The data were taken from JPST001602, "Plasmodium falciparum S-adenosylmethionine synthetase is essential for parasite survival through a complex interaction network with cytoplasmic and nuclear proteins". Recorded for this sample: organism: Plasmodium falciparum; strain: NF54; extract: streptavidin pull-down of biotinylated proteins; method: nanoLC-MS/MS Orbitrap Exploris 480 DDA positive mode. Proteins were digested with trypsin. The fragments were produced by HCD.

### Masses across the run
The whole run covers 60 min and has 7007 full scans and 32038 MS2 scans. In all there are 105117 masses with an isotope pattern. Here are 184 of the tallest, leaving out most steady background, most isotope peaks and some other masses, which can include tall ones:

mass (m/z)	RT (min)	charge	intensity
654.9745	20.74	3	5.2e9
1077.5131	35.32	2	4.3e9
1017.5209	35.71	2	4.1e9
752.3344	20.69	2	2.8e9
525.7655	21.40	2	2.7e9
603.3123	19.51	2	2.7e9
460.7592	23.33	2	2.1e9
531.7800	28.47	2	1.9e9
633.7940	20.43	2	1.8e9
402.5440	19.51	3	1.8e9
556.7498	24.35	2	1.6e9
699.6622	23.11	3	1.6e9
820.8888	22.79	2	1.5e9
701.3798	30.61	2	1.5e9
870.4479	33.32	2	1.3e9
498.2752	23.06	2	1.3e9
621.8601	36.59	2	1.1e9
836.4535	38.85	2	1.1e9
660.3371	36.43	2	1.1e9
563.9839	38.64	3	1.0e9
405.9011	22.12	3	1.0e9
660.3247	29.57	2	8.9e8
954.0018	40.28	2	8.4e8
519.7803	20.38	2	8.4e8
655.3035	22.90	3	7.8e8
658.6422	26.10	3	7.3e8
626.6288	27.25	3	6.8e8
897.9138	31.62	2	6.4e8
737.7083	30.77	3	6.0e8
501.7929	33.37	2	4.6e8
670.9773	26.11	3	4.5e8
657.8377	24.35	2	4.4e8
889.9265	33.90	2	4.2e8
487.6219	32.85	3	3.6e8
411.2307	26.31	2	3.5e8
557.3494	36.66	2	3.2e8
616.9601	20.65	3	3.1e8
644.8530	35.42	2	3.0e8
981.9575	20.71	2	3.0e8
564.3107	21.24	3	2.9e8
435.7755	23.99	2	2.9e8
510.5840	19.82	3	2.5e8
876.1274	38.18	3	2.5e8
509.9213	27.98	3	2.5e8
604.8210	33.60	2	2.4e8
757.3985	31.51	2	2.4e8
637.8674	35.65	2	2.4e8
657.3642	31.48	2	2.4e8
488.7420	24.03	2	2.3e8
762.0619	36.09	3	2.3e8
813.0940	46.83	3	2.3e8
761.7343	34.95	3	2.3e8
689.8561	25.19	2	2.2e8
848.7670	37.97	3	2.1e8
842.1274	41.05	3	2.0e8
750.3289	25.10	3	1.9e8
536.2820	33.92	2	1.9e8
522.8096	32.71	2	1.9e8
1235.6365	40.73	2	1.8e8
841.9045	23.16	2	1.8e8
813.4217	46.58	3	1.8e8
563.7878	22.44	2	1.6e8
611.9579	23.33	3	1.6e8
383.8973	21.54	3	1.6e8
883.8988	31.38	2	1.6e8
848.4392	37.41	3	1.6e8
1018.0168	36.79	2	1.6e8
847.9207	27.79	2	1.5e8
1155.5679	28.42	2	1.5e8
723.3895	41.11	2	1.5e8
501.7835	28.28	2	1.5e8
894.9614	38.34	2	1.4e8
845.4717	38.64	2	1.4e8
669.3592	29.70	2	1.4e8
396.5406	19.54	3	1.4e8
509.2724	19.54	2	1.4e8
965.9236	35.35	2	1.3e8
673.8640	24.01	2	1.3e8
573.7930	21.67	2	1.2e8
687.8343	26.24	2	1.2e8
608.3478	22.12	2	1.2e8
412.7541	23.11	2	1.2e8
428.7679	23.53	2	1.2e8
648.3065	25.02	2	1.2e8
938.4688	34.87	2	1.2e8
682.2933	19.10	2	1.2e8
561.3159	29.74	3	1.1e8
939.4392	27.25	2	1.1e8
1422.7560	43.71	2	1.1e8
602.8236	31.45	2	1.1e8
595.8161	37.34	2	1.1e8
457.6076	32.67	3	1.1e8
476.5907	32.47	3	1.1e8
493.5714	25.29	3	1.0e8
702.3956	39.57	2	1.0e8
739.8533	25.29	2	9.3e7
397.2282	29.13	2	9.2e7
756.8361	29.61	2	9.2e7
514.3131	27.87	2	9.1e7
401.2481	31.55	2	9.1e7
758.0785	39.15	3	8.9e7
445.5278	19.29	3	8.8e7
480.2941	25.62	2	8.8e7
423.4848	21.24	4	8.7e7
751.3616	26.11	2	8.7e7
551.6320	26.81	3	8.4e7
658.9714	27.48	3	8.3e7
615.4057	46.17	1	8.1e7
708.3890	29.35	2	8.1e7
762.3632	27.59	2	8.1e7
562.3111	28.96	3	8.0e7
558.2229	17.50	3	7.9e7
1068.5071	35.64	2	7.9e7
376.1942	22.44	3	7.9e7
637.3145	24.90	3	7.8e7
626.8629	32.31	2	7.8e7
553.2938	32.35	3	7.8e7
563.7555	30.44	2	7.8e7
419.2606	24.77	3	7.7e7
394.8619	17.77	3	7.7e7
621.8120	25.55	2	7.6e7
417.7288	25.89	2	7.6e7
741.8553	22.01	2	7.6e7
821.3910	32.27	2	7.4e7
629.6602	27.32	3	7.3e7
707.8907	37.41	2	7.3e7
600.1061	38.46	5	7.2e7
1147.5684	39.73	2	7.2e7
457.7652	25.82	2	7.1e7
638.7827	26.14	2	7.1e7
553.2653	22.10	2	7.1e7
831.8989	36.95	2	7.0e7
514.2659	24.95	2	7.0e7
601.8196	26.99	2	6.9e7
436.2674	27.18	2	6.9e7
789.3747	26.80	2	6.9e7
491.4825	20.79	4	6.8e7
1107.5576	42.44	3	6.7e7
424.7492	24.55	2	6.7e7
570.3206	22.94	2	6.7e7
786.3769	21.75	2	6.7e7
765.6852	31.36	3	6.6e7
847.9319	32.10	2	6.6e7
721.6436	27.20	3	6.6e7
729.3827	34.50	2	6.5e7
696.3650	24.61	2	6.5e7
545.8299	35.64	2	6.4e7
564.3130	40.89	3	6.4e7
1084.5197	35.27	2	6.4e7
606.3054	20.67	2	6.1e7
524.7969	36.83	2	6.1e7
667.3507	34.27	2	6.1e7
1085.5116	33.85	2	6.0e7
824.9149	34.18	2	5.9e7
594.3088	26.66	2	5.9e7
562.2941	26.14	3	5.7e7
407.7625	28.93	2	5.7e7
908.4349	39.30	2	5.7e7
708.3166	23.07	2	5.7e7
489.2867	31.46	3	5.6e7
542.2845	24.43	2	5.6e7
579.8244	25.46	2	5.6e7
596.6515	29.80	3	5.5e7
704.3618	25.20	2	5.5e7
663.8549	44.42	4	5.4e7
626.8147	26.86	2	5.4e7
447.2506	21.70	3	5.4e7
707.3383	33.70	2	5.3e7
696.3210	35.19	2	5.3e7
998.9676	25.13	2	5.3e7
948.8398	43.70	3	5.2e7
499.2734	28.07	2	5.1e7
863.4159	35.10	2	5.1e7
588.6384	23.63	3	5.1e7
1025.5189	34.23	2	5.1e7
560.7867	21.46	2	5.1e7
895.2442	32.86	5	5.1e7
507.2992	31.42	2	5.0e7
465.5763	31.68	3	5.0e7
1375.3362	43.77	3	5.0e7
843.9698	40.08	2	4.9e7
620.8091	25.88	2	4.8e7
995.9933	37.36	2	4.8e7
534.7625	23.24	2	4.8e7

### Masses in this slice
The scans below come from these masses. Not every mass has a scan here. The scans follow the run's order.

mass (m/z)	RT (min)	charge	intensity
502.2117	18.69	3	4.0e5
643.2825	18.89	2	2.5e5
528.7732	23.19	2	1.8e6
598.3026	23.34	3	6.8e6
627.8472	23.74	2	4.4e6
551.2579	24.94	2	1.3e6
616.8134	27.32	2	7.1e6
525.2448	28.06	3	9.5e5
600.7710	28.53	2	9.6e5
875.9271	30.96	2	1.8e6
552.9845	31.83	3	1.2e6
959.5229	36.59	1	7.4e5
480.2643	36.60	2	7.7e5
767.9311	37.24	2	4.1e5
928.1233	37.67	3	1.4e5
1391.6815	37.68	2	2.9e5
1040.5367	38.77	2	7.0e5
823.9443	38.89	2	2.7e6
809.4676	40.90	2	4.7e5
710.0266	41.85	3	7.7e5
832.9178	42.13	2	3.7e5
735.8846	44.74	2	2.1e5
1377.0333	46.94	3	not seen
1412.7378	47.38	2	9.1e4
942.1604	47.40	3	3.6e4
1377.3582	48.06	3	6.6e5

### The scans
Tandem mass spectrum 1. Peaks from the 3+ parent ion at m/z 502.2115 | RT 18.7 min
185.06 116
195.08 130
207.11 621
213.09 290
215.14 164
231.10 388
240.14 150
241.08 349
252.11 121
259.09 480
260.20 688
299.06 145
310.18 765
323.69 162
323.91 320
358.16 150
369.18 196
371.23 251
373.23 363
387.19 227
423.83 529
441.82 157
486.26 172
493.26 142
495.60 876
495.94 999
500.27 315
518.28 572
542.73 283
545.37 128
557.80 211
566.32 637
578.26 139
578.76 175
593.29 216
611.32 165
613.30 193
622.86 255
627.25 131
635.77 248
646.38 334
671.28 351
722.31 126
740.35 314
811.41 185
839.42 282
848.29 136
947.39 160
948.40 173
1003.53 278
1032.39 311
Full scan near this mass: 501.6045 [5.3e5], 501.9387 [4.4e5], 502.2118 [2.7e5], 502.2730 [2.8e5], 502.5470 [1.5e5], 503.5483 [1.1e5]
Interpreted peaks: 310.18: y_2, 947.39: y_7, 542.73: y_8(2+), 635.77: y_10(2+), 671.28: y_11(2+), 627.25: y_10-NH3(2+), 207.11: a_2, 948.40: y_7 iso1
Suggested sequence: YADAHNC(cam)TFDYK
ID confidence: more likely than not
Likely also present: EEIKEEVKEEIK [z=3] - 259.09: b_2, 260.20: y_2, 500.27: b_4, 518.28: y_4, 646.38: y_5, 1003.53: y_8

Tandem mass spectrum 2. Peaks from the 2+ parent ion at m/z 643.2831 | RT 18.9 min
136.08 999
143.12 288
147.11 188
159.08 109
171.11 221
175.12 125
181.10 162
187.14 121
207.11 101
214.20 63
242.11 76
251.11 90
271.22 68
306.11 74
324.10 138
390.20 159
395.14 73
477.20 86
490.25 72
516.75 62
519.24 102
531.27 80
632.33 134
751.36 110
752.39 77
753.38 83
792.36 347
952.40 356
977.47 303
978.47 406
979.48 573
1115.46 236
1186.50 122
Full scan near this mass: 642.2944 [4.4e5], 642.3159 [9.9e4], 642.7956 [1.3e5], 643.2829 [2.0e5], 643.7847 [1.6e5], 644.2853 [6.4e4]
Interpreted peaks: 147.11: y_1, 390.20: y_3, 519.24: y_4, 632.33: y_5, 792.36: y_6, 952.40: y_7, 1115.46: y_8, 1186.50: y_9, 171.11: b_2, 143.12: a_2, 324.10: int(YC(cam)), 136.08: immonium Y
Suggested sequence: VAYC(cam)C(cam)IENEK
ID confidence: almost certain

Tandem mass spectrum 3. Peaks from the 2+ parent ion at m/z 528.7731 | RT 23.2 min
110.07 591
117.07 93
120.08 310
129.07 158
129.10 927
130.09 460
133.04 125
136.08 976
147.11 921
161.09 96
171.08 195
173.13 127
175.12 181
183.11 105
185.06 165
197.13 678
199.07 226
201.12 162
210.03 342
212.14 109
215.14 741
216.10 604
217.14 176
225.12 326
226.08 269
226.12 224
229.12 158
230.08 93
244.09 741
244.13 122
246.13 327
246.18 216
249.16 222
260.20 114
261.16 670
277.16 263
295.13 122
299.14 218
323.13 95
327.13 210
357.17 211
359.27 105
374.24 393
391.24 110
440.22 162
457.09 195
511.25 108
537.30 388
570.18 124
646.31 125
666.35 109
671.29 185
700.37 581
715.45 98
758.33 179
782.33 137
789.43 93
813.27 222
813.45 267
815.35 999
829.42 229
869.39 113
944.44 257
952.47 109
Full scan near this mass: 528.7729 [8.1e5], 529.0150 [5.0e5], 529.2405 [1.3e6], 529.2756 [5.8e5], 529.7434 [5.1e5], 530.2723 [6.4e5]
Interpreted peaks: 147.11: y_1, 261.16: y_2, 374.24: y_3, 537.30: y_4, 700.37: y_5, 813.45: y_6, 244.09: b_2, 357.17: b_3, 129.10: y_1-H2O, 130.09: y_1-NH3, 244.13: y_2-NH3, 226.08: b_2-H2O, 216.10: a_2, 440.22: int(IYY), 136.08: immonium Y
Suggested sequence: NEIYYLNK
ID confidence: almost certain

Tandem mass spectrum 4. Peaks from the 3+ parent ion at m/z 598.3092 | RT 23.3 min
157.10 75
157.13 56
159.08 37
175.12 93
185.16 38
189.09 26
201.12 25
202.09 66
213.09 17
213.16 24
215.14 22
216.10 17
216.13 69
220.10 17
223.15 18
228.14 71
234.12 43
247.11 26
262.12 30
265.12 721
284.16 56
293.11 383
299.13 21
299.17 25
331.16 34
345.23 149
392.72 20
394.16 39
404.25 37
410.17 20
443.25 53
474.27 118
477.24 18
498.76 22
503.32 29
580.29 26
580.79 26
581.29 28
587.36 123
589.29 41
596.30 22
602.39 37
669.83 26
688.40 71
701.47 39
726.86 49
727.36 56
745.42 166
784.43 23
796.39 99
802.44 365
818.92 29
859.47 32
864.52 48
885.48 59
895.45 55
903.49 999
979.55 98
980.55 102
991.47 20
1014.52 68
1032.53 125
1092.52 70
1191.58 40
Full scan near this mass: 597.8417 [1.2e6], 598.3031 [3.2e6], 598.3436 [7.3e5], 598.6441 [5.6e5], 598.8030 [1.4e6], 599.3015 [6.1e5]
Interpreted peaks: 991.47: y_8, 1092.52: y_9, 1191.58: y_10, 596.30: y_10(2+), 669.83: y_11(2+), 726.86: y_12(2+), 818.92: y_14(2+), 157.10: b_2, 228.14: b_3, 802.44: b_8, 784.43: b_8-H2O, 727.36: y_12(2+) iso1
Suggested sequence: GVAINFVTNDDKEKDK
ID confidence: highly likely
Likely also present: SKDYVVVSGLK [z=2] - 216.13: b_2, 331.16: b_3, 404.25: y_4, 503.32: y_5, 602.39: y_6, 864.52: y_8, 979.55: y_9

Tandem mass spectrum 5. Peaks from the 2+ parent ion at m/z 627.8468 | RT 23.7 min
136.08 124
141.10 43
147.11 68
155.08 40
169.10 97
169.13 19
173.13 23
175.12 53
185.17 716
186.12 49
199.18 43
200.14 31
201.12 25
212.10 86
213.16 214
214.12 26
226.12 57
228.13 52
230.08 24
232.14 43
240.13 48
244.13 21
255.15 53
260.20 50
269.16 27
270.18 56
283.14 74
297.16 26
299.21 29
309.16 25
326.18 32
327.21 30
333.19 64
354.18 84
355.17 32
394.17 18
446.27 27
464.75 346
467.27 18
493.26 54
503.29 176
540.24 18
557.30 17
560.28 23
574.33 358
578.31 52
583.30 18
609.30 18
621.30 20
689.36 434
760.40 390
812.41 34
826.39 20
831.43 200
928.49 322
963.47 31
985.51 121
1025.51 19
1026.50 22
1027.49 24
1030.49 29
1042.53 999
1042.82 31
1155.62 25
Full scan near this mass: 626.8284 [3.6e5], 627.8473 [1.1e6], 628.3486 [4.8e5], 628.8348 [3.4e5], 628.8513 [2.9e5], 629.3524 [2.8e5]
Interpreted peaks: 175.12: y_1, 232.14: y_2, 333.19: y_3, 446.27: y_4, 503.29: y_5, 574.33: y_6, 689.36: y_7, 760.40: y_8, 831.43: y_9, 928.49: y_10, 464.75: y_10(2+), 985.51: y_11, 493.26: y_11(2+), 1042.53: y_12, 1155.62: y_13, 578.31: y_13(2+), 213.16: b_2, 270.18: b_3, 327.21: b_4, 557.30: y_6-NH3, 1025.51: y_12-NH3, 185.17: a_2, 299.21: a_4, 141.10: int(PA-CO), 155.08: int(GP), 169.10: int(PA), 212.10: int(GGP), 226.12: int(GPA), 228.13: int(LGG), 240.13: int(PAA), 283.14: int(GGPA), 297.16: int(GPAA)
Suggested sequence: VLGGPAADAGLTGR
ID confidence: almost certain

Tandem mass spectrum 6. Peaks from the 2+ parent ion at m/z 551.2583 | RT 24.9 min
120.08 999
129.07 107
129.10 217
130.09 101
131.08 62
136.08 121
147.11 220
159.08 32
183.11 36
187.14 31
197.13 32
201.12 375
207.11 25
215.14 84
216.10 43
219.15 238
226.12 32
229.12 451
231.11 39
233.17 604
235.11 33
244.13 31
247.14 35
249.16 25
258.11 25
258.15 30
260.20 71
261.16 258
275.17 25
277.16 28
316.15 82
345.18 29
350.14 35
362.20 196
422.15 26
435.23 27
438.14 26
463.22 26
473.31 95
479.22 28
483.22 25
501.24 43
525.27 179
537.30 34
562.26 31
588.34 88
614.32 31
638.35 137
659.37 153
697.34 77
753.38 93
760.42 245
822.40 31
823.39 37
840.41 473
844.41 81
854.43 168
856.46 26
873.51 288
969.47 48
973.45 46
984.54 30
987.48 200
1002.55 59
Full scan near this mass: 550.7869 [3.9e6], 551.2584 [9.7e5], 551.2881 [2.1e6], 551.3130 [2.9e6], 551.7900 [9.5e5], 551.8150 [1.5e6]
Interpreted peaks: 147.11: y_1, 260.20: y_2, 537.30: y_4, 697.34: y_5, 844.41: y_6, 973.45: y_7, 129.07: b_2, 258.11: b_3, 129.10: y_1-H2O, 130.09: y_1-NH3, 422.15: int(FC(cam)N), 438.14: int(C(cam)NY), 120.08: immonium F, 136.08: immonium Y
Suggested sequence: GAEFC(cam)NYIK
ID confidence: almost certain
Likely also present: IFSDIYTNK [z=2] - 261.16: b_2, 362.20: y_3, 463.22: b_4, 525.27: y_4, 638.35: y_5, 753.38: y_6, 840.41: b_7, 987.48: y_8

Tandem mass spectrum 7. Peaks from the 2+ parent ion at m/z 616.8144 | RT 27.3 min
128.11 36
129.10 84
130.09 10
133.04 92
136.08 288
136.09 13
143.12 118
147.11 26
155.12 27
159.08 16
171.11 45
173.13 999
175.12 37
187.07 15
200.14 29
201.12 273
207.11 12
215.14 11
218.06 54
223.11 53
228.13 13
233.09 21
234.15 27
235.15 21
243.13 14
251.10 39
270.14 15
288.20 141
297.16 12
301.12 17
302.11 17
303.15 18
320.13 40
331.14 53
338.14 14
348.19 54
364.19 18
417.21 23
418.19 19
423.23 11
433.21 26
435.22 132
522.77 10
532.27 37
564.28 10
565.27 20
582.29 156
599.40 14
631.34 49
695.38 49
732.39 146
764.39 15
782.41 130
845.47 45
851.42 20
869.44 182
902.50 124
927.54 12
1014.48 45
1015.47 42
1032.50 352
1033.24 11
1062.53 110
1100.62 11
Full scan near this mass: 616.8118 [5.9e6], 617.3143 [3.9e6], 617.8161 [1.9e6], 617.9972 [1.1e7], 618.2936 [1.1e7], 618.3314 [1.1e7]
Interpreted peaks: 147.11: y_1, 234.15: y_2, 348.19: y_3, 435.22: y_4, 582.29: y_5, 695.38: y_6, 782.41: y_7, 869.44: y_8, 1032.50: y_9, 201.12: b_2, 364.19: b_3, 129.10: y_1-H2O, 130.09: y_1-NH3, 417.21: y_4-H2O, 418.19: y_4-NH3, 564.28: y_5-H2O, 565.27: y_5-NH3, 764.39: y_7-H2O, 851.42: y_8-H2O, 1015.47: y_9-NH3, 433.21: b_4-H2O, 173.13: a_2, 223.11: int(YS-CO), 233.09: int(YS-H2O), 251.10: int(YS), 320.13: int(YSS-H2O), 338.14: int(YSS), 136.08: immonium Y
Suggested sequence: TVYSSIFSNSK
ID confidence: almost certain
Likely also present: AVC(cam)GLTVEDIR [z=2] - 171.11: b_2, 175.12: y_1, 288.20: y_2, 331.14: b_3, 532.27: y_4, 631.34: y_5, 732.39: y_6, 902.50: y_8, 1062.53: y_9

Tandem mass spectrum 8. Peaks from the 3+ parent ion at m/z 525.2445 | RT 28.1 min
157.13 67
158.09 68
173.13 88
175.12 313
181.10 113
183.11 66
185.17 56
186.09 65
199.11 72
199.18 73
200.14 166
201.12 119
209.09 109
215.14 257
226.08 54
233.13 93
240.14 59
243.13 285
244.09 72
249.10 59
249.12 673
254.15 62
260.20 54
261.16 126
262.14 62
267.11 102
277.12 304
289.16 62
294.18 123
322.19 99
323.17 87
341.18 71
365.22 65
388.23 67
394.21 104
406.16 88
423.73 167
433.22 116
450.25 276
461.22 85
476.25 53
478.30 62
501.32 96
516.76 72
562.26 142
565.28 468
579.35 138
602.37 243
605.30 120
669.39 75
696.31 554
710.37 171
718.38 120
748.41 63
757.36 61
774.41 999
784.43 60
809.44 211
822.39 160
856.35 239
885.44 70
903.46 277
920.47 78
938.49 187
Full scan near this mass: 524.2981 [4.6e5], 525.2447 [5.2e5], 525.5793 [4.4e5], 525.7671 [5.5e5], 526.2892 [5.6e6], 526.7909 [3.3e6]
Interpreted peaks: 175.12: y_1, 322.19: y_2, 450.25: y_3, 565.28: y_4, 696.31: y_5, 856.35: y_6, 200.14: b_2, 476.25: b_4, 605.30: b_5, 718.38: b_6, 158.09: y_1-NH3, 433.22: y_3-NH3, 183.11: b_2-NH3, 406.16: int(FEE)
Suggested sequence: AKFEELC(cam)MDQFR
ID confidence: almost certain

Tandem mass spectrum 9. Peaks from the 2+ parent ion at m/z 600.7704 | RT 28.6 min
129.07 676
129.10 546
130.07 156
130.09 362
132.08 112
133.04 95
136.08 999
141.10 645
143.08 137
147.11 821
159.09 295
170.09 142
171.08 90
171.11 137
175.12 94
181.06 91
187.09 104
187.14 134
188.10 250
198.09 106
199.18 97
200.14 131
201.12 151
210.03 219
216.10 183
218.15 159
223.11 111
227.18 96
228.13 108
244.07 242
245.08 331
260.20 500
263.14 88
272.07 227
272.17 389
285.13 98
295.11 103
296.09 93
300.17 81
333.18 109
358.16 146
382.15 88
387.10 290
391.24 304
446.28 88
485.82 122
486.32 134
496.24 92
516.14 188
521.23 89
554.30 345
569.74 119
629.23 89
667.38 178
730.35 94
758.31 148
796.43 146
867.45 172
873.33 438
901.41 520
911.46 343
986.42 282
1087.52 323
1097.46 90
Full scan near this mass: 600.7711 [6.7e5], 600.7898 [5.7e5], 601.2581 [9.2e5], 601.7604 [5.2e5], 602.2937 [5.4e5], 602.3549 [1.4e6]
Interpreted peaks: 147.11: y_1, 260.20: y_2, 391.24: y_3, 554.30: y_4, 667.38: y_5, 796.43: y_6, 911.46: y_7, 129.10: y_1-H2O, 130.09: y_1-NH3, 272.07: b_2-H2O, 387.10: b_3-H2O, 516.14: b_4-H2O, 629.23: b_5-H2O, 358.16: int(DEL), 133.04: immonium C(cam), 136.08: immonium Y
Suggested sequence: EC(cam)DELYMLK
ID confidence: almost certain

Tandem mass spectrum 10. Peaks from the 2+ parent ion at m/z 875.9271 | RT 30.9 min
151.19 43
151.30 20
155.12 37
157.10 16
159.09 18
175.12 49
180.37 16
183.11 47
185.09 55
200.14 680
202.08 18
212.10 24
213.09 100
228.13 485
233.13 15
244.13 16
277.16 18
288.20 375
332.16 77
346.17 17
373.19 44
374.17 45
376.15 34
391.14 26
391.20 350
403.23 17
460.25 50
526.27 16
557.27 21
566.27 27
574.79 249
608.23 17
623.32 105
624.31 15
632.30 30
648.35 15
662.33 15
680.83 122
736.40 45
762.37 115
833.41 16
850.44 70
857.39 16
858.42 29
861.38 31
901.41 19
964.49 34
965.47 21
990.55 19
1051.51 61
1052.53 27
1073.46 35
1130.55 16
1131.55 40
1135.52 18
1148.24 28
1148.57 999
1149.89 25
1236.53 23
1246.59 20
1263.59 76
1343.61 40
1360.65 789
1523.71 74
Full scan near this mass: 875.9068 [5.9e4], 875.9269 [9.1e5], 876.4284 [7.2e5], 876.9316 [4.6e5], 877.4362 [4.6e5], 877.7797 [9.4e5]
Interpreted peaks: 175.12: y_1, 288.20: y_2, 403.23: y_3, 460.25: y_4, 623.32: y_5, 736.40: y_6, 850.44: y_7, 964.49: y_8, 1051.51: y_9, 526.27: y_9(2+), 1148.57: y_10, 574.79: y_10(2+), 1263.59: y_11, 632.30: y_11(2+), 1360.65: y_12, 680.83: y_12(2+), 1523.71: y_13, 762.37: y_13(2+), 228.13: b_2, 391.20: b_3, 901.41: b_8, 833.41: y_7-NH3, 1130.55: y_10-H2O, 1131.55: y_10-NH3, 566.27: y_10-NH3(2+), 1246.59: y_11-NH3, 1343.61: y_12-NH3, 373.19: b_3-H2O, 374.17: b_3-NH3, 200.14: a_2, 157.10: int(PS-CO), 185.09: int(PS), 202.08: int(SN), 213.09: int(PD), 277.16: int(LY), 376.15: int(YPD)
Suggested sequence: NLYPDPSNNLYGDLR
ID confidence: almost certain

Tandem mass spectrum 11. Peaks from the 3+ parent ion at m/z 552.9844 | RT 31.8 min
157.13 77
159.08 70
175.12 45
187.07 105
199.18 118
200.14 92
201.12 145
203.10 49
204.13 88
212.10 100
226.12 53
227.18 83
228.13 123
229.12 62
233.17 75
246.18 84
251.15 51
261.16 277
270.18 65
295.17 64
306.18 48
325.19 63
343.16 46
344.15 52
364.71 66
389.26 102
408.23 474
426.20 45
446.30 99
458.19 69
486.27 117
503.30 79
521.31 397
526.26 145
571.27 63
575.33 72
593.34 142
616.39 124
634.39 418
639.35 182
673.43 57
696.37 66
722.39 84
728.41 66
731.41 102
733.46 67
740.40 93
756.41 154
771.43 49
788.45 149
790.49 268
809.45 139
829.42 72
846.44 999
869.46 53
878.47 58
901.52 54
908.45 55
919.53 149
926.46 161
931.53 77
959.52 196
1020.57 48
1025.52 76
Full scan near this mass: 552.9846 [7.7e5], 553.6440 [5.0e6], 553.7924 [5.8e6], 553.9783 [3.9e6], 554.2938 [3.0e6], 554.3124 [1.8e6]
Interpreted peaks: 246.18: y_2, 446.30: y_4, 673.43: y_6, 788.45: y_7, 901.52: y_8, 593.34: b_6, 756.41: b_7, 771.43: y_7-NH3, 728.41: y_13-NH3(2+), 575.33: b_6-H2O, 157.13: a_2
Suggested sequence: ALLHSAYLDNITVVK
ID confidence: highly likely
Likely also present: GEKPNLTEGVIIFGGK [z=3] - 187.07: b_2, 204.13: y_2, 261.16: y_3, 408.23: y_4, 521.31: y_5, 526.26: b_5, 634.39: y_6, 639.35: b_6, 733.46: y_7, 740.40: b_7, 790.49: y_8, 919.53: y_9, 926.46: b_9, 1020.57: y_10, 1025.52: b_10

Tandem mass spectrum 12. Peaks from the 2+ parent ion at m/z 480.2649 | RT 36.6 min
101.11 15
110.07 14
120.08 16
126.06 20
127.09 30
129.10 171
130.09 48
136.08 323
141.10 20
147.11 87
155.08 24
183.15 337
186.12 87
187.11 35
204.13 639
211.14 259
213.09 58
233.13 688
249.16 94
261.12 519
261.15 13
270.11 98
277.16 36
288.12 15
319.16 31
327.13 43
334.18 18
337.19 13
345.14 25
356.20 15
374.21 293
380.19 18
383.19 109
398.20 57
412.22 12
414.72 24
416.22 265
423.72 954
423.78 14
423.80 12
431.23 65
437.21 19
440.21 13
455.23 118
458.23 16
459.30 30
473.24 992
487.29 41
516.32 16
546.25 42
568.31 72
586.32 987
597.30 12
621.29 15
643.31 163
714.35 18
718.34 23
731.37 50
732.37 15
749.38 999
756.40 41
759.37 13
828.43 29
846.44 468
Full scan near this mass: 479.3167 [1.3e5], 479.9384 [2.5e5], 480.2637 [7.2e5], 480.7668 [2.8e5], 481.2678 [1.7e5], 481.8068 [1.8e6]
Interpreted peaks: 147.11: y_1, 204.13: y_2, 319.16: y_3, 416.22: y_4, 473.24: y_5, 586.32: y_6, 749.38: y_7, 846.44: y_8, 423.72: y_8(2+), 211.14: b_2, 374.21: b_3, 487.29: b_4, 756.40: b_7, 129.10: y_1-H2O, 130.09: y_1-NH3, 186.12: y_2-H2O, 187.11: y_2-NH3, 398.20: y_4-H2O, 455.23: y_5-H2O, 568.31: y_6-H2O, 731.37: y_7-H2O, 828.43: y_8-H2O, 414.72: y_8-H2O(2+), 356.20: b_3-H2O, 183.15: a_2, 459.30: a_4, 127.09: int(GP-CO), 155.08: int(GP), 213.09: int(PD), 233.13: int(PY-CO), 249.16: int(YL-CO), 261.12: int(PY), 270.11: int(GPD), 277.16: int(YL), 327.13: int(GPDG), 334.18: int(YLG), 383.19: int(LGPD), 431.23: int(PYLG), 643.31: int(PYLGPD), 101.11: immonium K, 136.08: immonium Y
Suggested sequence: LPYLGPDGK
ID confidence: almost certain

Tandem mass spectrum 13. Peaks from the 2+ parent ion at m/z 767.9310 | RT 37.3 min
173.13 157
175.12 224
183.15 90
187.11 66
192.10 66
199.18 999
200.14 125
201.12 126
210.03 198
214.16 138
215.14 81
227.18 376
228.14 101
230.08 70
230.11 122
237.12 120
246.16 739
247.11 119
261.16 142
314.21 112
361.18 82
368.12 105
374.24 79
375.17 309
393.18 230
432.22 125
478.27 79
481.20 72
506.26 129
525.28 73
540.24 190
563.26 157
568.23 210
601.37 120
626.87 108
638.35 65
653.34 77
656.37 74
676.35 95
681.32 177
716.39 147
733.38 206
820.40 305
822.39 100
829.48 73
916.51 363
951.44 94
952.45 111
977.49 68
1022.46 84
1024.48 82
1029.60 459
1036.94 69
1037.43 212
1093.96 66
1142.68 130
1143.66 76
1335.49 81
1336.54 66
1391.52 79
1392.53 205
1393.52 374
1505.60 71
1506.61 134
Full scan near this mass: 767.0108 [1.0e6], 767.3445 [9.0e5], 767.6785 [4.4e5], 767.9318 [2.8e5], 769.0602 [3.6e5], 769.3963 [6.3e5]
Interpreted peaks: 261.16: y_2, 374.24: y_3, 601.37: y_5, 716.39: y_6, 829.48: y_7, 916.51: y_8, 1029.60: y_9, 1142.68: y_10, 393.18: b_3, 506.26: b_4, 626.87: y_11-H2O(2+), 247.11: b_2-H2O, 375.17: b_3-H2O, 237.12: a_2, 478.27: a_4, 314.21: int(IIS)
Suggested sequence: YTQIISIDNILNK
ID confidence: almost certain

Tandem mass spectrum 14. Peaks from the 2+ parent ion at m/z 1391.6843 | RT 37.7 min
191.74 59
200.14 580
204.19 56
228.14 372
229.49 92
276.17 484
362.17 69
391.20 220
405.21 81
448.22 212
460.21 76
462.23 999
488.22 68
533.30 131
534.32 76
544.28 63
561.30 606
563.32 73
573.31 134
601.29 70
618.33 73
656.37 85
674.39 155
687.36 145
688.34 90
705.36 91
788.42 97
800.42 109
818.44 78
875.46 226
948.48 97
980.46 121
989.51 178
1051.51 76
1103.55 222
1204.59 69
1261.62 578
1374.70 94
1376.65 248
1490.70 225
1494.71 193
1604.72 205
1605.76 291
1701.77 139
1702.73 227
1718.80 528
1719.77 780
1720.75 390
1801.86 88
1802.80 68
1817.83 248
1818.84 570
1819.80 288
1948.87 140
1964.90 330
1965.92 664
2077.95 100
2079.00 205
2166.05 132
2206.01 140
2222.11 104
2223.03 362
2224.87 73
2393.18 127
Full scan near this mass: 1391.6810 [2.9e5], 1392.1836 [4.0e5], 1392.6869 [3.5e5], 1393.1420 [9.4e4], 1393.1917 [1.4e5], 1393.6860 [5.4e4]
Interpreted peaks: 276.17: y_2, 405.21: y_3, 462.23: y_4, 674.39: y_6, 788.42: y_7, 875.46: y_8, 989.51: y_9, 1103.55: y_10, 1204.59: y_11, 1261.62: y_12, 1376.65: y_13, 1490.70: y_14, 1604.72: y_15, 1817.83: y_17, 1964.90: y_18, 2077.95: y_19, 228.14: b_2, 391.20: b_3, 448.22: b_4, 561.30: b_5, 618.33: b_6, 705.36: b_7, 818.44: b_8, 656.37: y_6-H2O, 1701.77: y_16-NH3, 544.28: b_5-NH3, 601.29: b_6-NH3, 687.36: b_7-H2O, 688.34: b_7-NH3, 800.42: b_8-H2O, 948.48: b_9-NH3, 200.14: a_2, 1965.92: y_18 iso1
Suggested sequence: NIYGLGSLFVNNNDGTNNSNIVGETR
ID confidence: almost certain

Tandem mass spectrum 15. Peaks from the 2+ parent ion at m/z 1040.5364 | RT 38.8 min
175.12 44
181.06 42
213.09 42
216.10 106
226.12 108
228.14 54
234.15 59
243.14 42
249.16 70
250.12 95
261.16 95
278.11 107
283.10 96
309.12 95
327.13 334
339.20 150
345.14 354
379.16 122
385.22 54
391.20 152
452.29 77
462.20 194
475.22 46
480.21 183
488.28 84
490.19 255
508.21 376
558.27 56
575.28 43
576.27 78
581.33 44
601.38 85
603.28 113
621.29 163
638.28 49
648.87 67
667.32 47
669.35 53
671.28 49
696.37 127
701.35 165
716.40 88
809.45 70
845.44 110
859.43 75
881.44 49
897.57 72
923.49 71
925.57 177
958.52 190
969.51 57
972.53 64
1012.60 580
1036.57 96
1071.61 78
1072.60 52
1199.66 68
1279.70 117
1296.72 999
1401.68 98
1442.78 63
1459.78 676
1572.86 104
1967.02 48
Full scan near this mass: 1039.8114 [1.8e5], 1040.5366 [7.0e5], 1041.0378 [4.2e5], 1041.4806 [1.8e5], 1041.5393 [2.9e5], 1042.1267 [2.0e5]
Interpreted peaks: 261.16: y_2, 488.28: y_4, 716.40: y_6, 845.44: y_7, 958.52: y_8, 1071.61: y_9, 1199.66: y_10, 1296.72: y_11, 648.87: y_11(2+), 1459.78: y_12, 1572.86: y_13, 345.14: b_3, 508.21: b_4, 621.29: b_5, 1279.70: y_11-NH3, 1442.78: y_12-NH3, 213.09: b_2-H2O, 327.13: b_3-H2O, 490.19: b_4-H2O, 603.28: b_5-H2O, 480.21: a_4, 216.10: int(TN), 226.12: int(PQ), 228.14: int(IN), 250.12: int(NY-CO), 278.11: int(NY), 339.20: int(PQI), 379.16: int(TNY), 391.20: int(NYI), 452.29: int(PQII), 581.33: int(PQIIE)
Suggested sequence: ETNYIYPQIIEDININK
ID confidence: almost certain

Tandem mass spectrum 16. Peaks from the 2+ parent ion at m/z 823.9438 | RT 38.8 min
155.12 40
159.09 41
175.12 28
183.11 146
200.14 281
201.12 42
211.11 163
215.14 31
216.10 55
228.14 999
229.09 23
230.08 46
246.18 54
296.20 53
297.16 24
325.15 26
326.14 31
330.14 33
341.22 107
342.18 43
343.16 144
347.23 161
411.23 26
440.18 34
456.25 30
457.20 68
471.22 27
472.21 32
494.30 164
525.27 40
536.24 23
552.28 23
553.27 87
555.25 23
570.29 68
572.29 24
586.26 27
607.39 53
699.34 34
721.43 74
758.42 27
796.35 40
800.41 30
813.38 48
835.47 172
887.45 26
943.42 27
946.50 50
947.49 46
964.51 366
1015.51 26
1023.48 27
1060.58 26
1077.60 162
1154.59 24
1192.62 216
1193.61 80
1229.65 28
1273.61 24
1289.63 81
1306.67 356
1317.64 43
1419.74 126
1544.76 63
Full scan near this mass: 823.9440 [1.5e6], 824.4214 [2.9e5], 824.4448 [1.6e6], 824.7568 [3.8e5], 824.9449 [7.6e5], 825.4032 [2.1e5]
Interpreted peaks: 246.18: y_2, 347.23: y_3, 494.30: y_4, 607.39: y_5, 721.43: y_6, 835.47: y_7, 964.51: y_8, 1077.60: y_9, 1192.62: y_10, 1306.67: y_11, 1419.74: y_12, 228.14: b_2, 341.22: b_3, 570.29: b_5, 946.50: y_8-H2O, 947.49: y_8-NH3, 1060.58: y_9-NH3, 1289.63: y_11-NH3, 211.11: b_2-NH3, 552.28: b_5-H2O, 553.27: b_5-NH3, 1023.48: b_9-NH3, 200.14: a_2, 183.11: int(TV-H2O), 201.12: int(TV), 229.09: int(NN), 230.08: int(ND), 342.18: int(NIN), 343.16: int(IND), 456.25: int(INDI), 457.20: int(NIND), 471.22: int(IENN)
Suggested sequence: ININDIENNLFTVK
ID confidence: almost certain

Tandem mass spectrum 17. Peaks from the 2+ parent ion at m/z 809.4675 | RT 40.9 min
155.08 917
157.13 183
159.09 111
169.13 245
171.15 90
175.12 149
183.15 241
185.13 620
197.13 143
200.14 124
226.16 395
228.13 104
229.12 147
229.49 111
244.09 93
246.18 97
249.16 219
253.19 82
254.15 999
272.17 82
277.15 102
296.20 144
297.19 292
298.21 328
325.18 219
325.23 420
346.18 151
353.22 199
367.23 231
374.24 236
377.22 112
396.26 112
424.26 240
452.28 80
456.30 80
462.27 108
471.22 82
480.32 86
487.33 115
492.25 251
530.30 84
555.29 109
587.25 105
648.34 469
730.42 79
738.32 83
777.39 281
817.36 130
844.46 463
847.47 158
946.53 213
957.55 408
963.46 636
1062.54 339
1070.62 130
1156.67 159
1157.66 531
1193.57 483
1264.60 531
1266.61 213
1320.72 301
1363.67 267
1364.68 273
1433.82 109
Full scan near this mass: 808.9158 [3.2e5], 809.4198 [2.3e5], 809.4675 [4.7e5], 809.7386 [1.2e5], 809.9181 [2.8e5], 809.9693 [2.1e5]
Interpreted peaks: 374.24: y_3, 487.33: y_4, 730.42: y_6, 844.46: y_7, 957.55: y_8, 1070.62: y_9, 1157.66: y_10, 1320.72: y_11, 1433.82: y_12, 185.13: b_2, 298.21: b_3, 530.30: b_5-H2O, 157.13: a_2
Suggested sequence: LALYSLLNDQINLK
ID confidence: almost certain
Likely also present: GPVVAMVWEGVDMVK [z=2] - 155.08: b_2, 246.18: y_2, 254.15: b_3, 353.22: b_4, 377.22: y_3, 424.26: b_5, 492.25: y_4, 648.34: y_6, 777.39: y_7, 1062.54: y_9, 1193.57: y_10

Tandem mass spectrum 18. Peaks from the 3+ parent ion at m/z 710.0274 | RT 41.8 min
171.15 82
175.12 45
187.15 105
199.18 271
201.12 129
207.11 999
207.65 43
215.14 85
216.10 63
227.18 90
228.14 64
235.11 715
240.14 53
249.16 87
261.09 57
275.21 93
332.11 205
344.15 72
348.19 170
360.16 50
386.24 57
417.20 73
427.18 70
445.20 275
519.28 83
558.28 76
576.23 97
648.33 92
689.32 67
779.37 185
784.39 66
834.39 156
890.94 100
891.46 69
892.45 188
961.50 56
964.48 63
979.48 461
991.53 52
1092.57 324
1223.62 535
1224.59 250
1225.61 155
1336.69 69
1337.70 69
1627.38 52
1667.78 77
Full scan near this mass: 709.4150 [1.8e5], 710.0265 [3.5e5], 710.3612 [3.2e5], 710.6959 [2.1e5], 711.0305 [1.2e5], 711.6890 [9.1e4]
Interpreted peaks: 275.21: y_2, 519.28: y_4, 648.33: y_5, 779.37: y_6, 892.45: y_7, 979.48: y_8, 1092.57: y_9, 1223.62: y_10, 1336.69: y_11, 1667.78: y_14, 834.39: y_14(2+), 890.94: y_15(2+), 235.11: b_2, 348.19: b_3, 386.24: y_3-H2O, 207.11: a_2, 187.15: int(LT-CO), 199.18: int(IL-CO), 201.12: int(LS), 215.14: int(LT), 227.18: int(IL), 261.09: int(ME), 332.11: int(TDD), 344.15: int(DDI), 360.16: int(DIM), 445.20: int(LTDD), 1337.70: y_11 iso1
Suggested sequence: AYILTDDIMLSLMEDEKK
ID confidence: almost certain

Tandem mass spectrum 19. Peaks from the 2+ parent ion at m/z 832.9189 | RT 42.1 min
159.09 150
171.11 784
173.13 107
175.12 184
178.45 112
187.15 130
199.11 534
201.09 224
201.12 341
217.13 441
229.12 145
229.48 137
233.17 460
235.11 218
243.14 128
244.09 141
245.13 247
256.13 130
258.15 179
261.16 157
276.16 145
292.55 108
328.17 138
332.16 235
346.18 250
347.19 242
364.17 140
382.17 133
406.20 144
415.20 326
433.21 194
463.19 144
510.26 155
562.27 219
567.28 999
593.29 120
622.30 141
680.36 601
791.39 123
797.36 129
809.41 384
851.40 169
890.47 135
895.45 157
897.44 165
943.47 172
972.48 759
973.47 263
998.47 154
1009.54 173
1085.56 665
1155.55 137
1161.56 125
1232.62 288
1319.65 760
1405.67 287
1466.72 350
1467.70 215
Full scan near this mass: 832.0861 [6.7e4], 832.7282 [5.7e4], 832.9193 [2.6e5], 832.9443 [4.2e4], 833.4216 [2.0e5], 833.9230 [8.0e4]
Interpreted peaks: 276.16: y_2, 347.19: y_3, 510.26: y_4, 567.28: y_5, 680.36: y_6, 809.41: y_7, 972.48: y_8, 1085.56: y_9, 1232.62: y_10, 1319.65: y_11, 1466.72: y_12, 199.11: b_2, 346.18: b_3, 433.21: b_4, 1155.55: b_10, 258.15: y_2-H2O, 791.39: y_7-H2O, 328.17: b_3-H2O, 415.20: b_4-H2O, 562.27: b_5-H2O, 171.11: a_2, 201.09: int(AE), 217.13: int(PF-CO), 233.17: int(FL-CO), 235.11: int(FS), 243.14: int(EI), 245.13: int(PF), 261.16: int(FL), 332.16: int(PFS), 406.20: int(LYE)
Suggested sequence: TPFSFLYEIGYAEK
ID confidence: almost certain

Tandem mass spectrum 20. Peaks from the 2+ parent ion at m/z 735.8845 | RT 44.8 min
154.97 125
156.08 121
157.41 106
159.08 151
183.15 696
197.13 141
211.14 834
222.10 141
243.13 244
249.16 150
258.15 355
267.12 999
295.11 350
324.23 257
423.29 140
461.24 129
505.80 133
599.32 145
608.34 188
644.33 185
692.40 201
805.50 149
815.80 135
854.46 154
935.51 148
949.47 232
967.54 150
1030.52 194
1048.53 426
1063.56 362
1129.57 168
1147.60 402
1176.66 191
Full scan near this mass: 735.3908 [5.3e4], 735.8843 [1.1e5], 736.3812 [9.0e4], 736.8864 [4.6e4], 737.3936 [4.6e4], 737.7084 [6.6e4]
Interpreted peaks: 692.40: y_6, 1063.56: y_9, 1176.66: y_10, 295.11: b_2, 267.12: a_2
Suggested sequence: MYIEEIILDGFK
ID confidence: highly likely

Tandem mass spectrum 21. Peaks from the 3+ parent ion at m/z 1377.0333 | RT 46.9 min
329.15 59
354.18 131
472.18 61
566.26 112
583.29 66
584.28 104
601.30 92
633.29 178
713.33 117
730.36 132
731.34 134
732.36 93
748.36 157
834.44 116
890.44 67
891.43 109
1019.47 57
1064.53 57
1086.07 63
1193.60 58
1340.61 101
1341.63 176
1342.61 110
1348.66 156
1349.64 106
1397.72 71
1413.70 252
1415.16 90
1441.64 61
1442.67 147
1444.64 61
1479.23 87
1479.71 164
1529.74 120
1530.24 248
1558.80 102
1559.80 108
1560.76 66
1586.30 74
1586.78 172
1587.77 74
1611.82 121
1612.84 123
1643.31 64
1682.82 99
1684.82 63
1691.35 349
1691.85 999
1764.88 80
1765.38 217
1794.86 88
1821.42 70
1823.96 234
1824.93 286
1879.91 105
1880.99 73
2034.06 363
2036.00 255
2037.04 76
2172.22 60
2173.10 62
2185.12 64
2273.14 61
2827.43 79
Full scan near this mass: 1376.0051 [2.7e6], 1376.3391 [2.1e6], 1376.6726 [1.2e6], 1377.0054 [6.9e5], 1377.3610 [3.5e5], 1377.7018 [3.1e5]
Interpreted peaks: 834.44: y_7, 1064.53: y_9, 1397.72: y_12, 1611.82: y_14, 2034.06: y_18, 1086.07: y_19(2+), 1413.70: y_25(2+), 1479.23: y_26(2+), 1529.74: y_27(2+), 1586.30: y_28(2+), 1691.35: y_30(2+), 1764.88: y_31(2+), 601.30: b_6, 748.36: b_7, 1682.82: y_30-NH3(2+), 354.18: b_4-H2O, 583.29: b_6-H2O, 584.28: b_6-NH3, 730.36: b_7-H2O, 731.34: b_7-NH3, 1193.60: b_22-NH3(2+), 1530.24: y_27(2+) iso1, 1691.85: y_30(2+) iso1, 1765.38: y_31(2+) iso1
Suggested sequence: NGSITQFPILTMPNDDITHPIPDLTGYITEGQIFVDR
ID confidence: highly likely

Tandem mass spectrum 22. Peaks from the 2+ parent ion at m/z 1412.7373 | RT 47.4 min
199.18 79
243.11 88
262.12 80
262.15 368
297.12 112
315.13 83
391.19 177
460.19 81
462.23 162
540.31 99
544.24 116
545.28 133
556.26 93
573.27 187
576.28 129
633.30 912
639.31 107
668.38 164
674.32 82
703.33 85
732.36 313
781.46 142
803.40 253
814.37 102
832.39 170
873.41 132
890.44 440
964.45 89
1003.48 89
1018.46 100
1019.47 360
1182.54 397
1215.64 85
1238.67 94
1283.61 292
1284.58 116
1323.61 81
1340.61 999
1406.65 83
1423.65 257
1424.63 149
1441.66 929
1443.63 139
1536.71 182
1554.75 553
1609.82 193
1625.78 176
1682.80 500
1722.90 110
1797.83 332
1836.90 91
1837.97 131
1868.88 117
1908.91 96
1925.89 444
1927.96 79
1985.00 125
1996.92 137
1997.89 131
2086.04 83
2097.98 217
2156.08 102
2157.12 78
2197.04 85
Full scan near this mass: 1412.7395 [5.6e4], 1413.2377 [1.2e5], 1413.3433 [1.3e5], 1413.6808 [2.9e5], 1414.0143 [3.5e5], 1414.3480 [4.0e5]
Interpreted peaks: 668.38: y_5, 781.46: y_6, 1238.67: y_10, 1609.82: y_13, 1722.90: y_14, 2156.08: y_18, 540.31: b_5, 1215.64: b_11, 2157.12: b_19, 199.18: a_2
Suggested sequence: IIQNAEATFNINEQSEQIIFNIFK
ID confidence: highly likely

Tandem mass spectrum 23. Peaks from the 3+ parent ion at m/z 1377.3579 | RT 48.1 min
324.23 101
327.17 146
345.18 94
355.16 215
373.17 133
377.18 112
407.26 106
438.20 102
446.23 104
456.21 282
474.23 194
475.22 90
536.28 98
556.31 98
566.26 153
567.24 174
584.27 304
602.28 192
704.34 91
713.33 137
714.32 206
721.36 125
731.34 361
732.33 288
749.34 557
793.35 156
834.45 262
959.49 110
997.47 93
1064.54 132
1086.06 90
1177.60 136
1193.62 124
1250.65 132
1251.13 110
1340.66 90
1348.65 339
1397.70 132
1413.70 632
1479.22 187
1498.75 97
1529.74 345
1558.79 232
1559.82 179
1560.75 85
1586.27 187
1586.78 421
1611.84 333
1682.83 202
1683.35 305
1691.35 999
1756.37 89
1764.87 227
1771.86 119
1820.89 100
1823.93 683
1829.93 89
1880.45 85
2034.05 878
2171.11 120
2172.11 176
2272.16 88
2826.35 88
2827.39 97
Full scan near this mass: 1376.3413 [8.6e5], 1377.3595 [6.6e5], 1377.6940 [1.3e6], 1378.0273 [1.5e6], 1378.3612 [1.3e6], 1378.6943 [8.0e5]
Compared with scan 21, the neutral mass is about 0.97 Da heavier. The peaks in common include that scan's y_18, y_19(2+), y_25(2+), y_26(2+), y_27(2+), y_28(2+), y_30(2+) and y_31(2+). Shifted by that mass: scan 21's b_6 to 602.28, b_7 to 749.34.
Interpreted peaks: 536.28: y_4, 834.45: y_7, 1064.54: y_9, 1177.60: y_10, 1340.66: y_11, 1397.70: y_12, 1498.75: y_13, 1611.84: y_14, 1823.93: y_16, 2034.05: y_18, 2171.11: y_19, 1086.06: y_19(2+), 2272.16: y_20, 1250.65: y_22(2+), 2826.35: y_25, 1413.70: y_25(2+), 1479.22: y_26(2+), 1529.74: y_27(2+), 1586.27: y_28(2+), 1691.35: y_30(2+), 1764.87: y_31(2+), 373.17: b_4, 474.23: b_5, 602.28: b_6, 749.34: b_7, 959.49: b_9, 1682.83: y_30-NH3(2+), 1756.37: y_31-NH3(2+), 355.16: b_4-H2O, 456.21: b_5-H2O, 584.27: b_6-H2O, 731.34: b_7-H2O, 732.33: b_7-NH3, 1251.13: b_23-H2O(2+), 345.18: a_4, 721.36: a_7, 324.23: int(PIL), 377.18: int(TQF), 556.31: int(PILTM), 1586.78: y_28(2+) iso1, 2172.11: y_19 iso1
Suggested sequence: N(deam)GSITQFPILTMPNDDITHPIPDLTGYITEGQIFVDR
ID confidence: almost certain

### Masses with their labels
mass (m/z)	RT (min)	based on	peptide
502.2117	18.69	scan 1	YADAHNC(cam)TFDYK (uncertain)
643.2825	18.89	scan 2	VAYC(cam)C(cam)IENEK
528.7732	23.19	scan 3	NEIYYLNK
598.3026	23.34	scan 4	GVAINFVTNDDKEKDK
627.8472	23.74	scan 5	VLGGPAADAGLTGR
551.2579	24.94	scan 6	GAEFC(cam)NYIK
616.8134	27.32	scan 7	TVYSSIFSNSK
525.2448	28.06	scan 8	AKFEELC(cam)MDQFR
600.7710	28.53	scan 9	EC(cam)DELYMLK
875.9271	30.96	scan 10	NLYPDPSNNLYGDLR
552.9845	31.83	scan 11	ALLHSAYLDNITVVK
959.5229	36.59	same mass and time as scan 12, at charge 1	LPYLGPDGK
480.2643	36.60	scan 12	LPYLGPDGK
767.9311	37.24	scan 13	YTQIISIDNILNK
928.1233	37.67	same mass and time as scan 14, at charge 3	NIYGLGSLFVNNNDGTNNSNIVGETR
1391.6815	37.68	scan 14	NIYGLGSLFVNNNDGTNNSNIVGETR
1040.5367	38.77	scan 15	ETNYIYPQIIEDININK
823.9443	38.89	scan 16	ININDIENNLFTVK
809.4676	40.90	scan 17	LALYSLLNDQINLK
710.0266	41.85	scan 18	AYILTDDIMLSLMEDEKK
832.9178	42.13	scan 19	TPFSFLYEIGYAEK
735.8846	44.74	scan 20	MYIEEIILDGFK
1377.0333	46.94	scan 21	NGSITQFPILTMPNDDITHPIPDLTGYITEGQIFVDR
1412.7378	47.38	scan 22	IIQNAEATFNINEQSEQIIFNIFK
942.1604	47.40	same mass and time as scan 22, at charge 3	IIQNAEATFNINEQSEQIIFNIFK
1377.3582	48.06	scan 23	N(deam)GSITQFPILTMPNDDITHPIPDLTGYITEGQIFVDR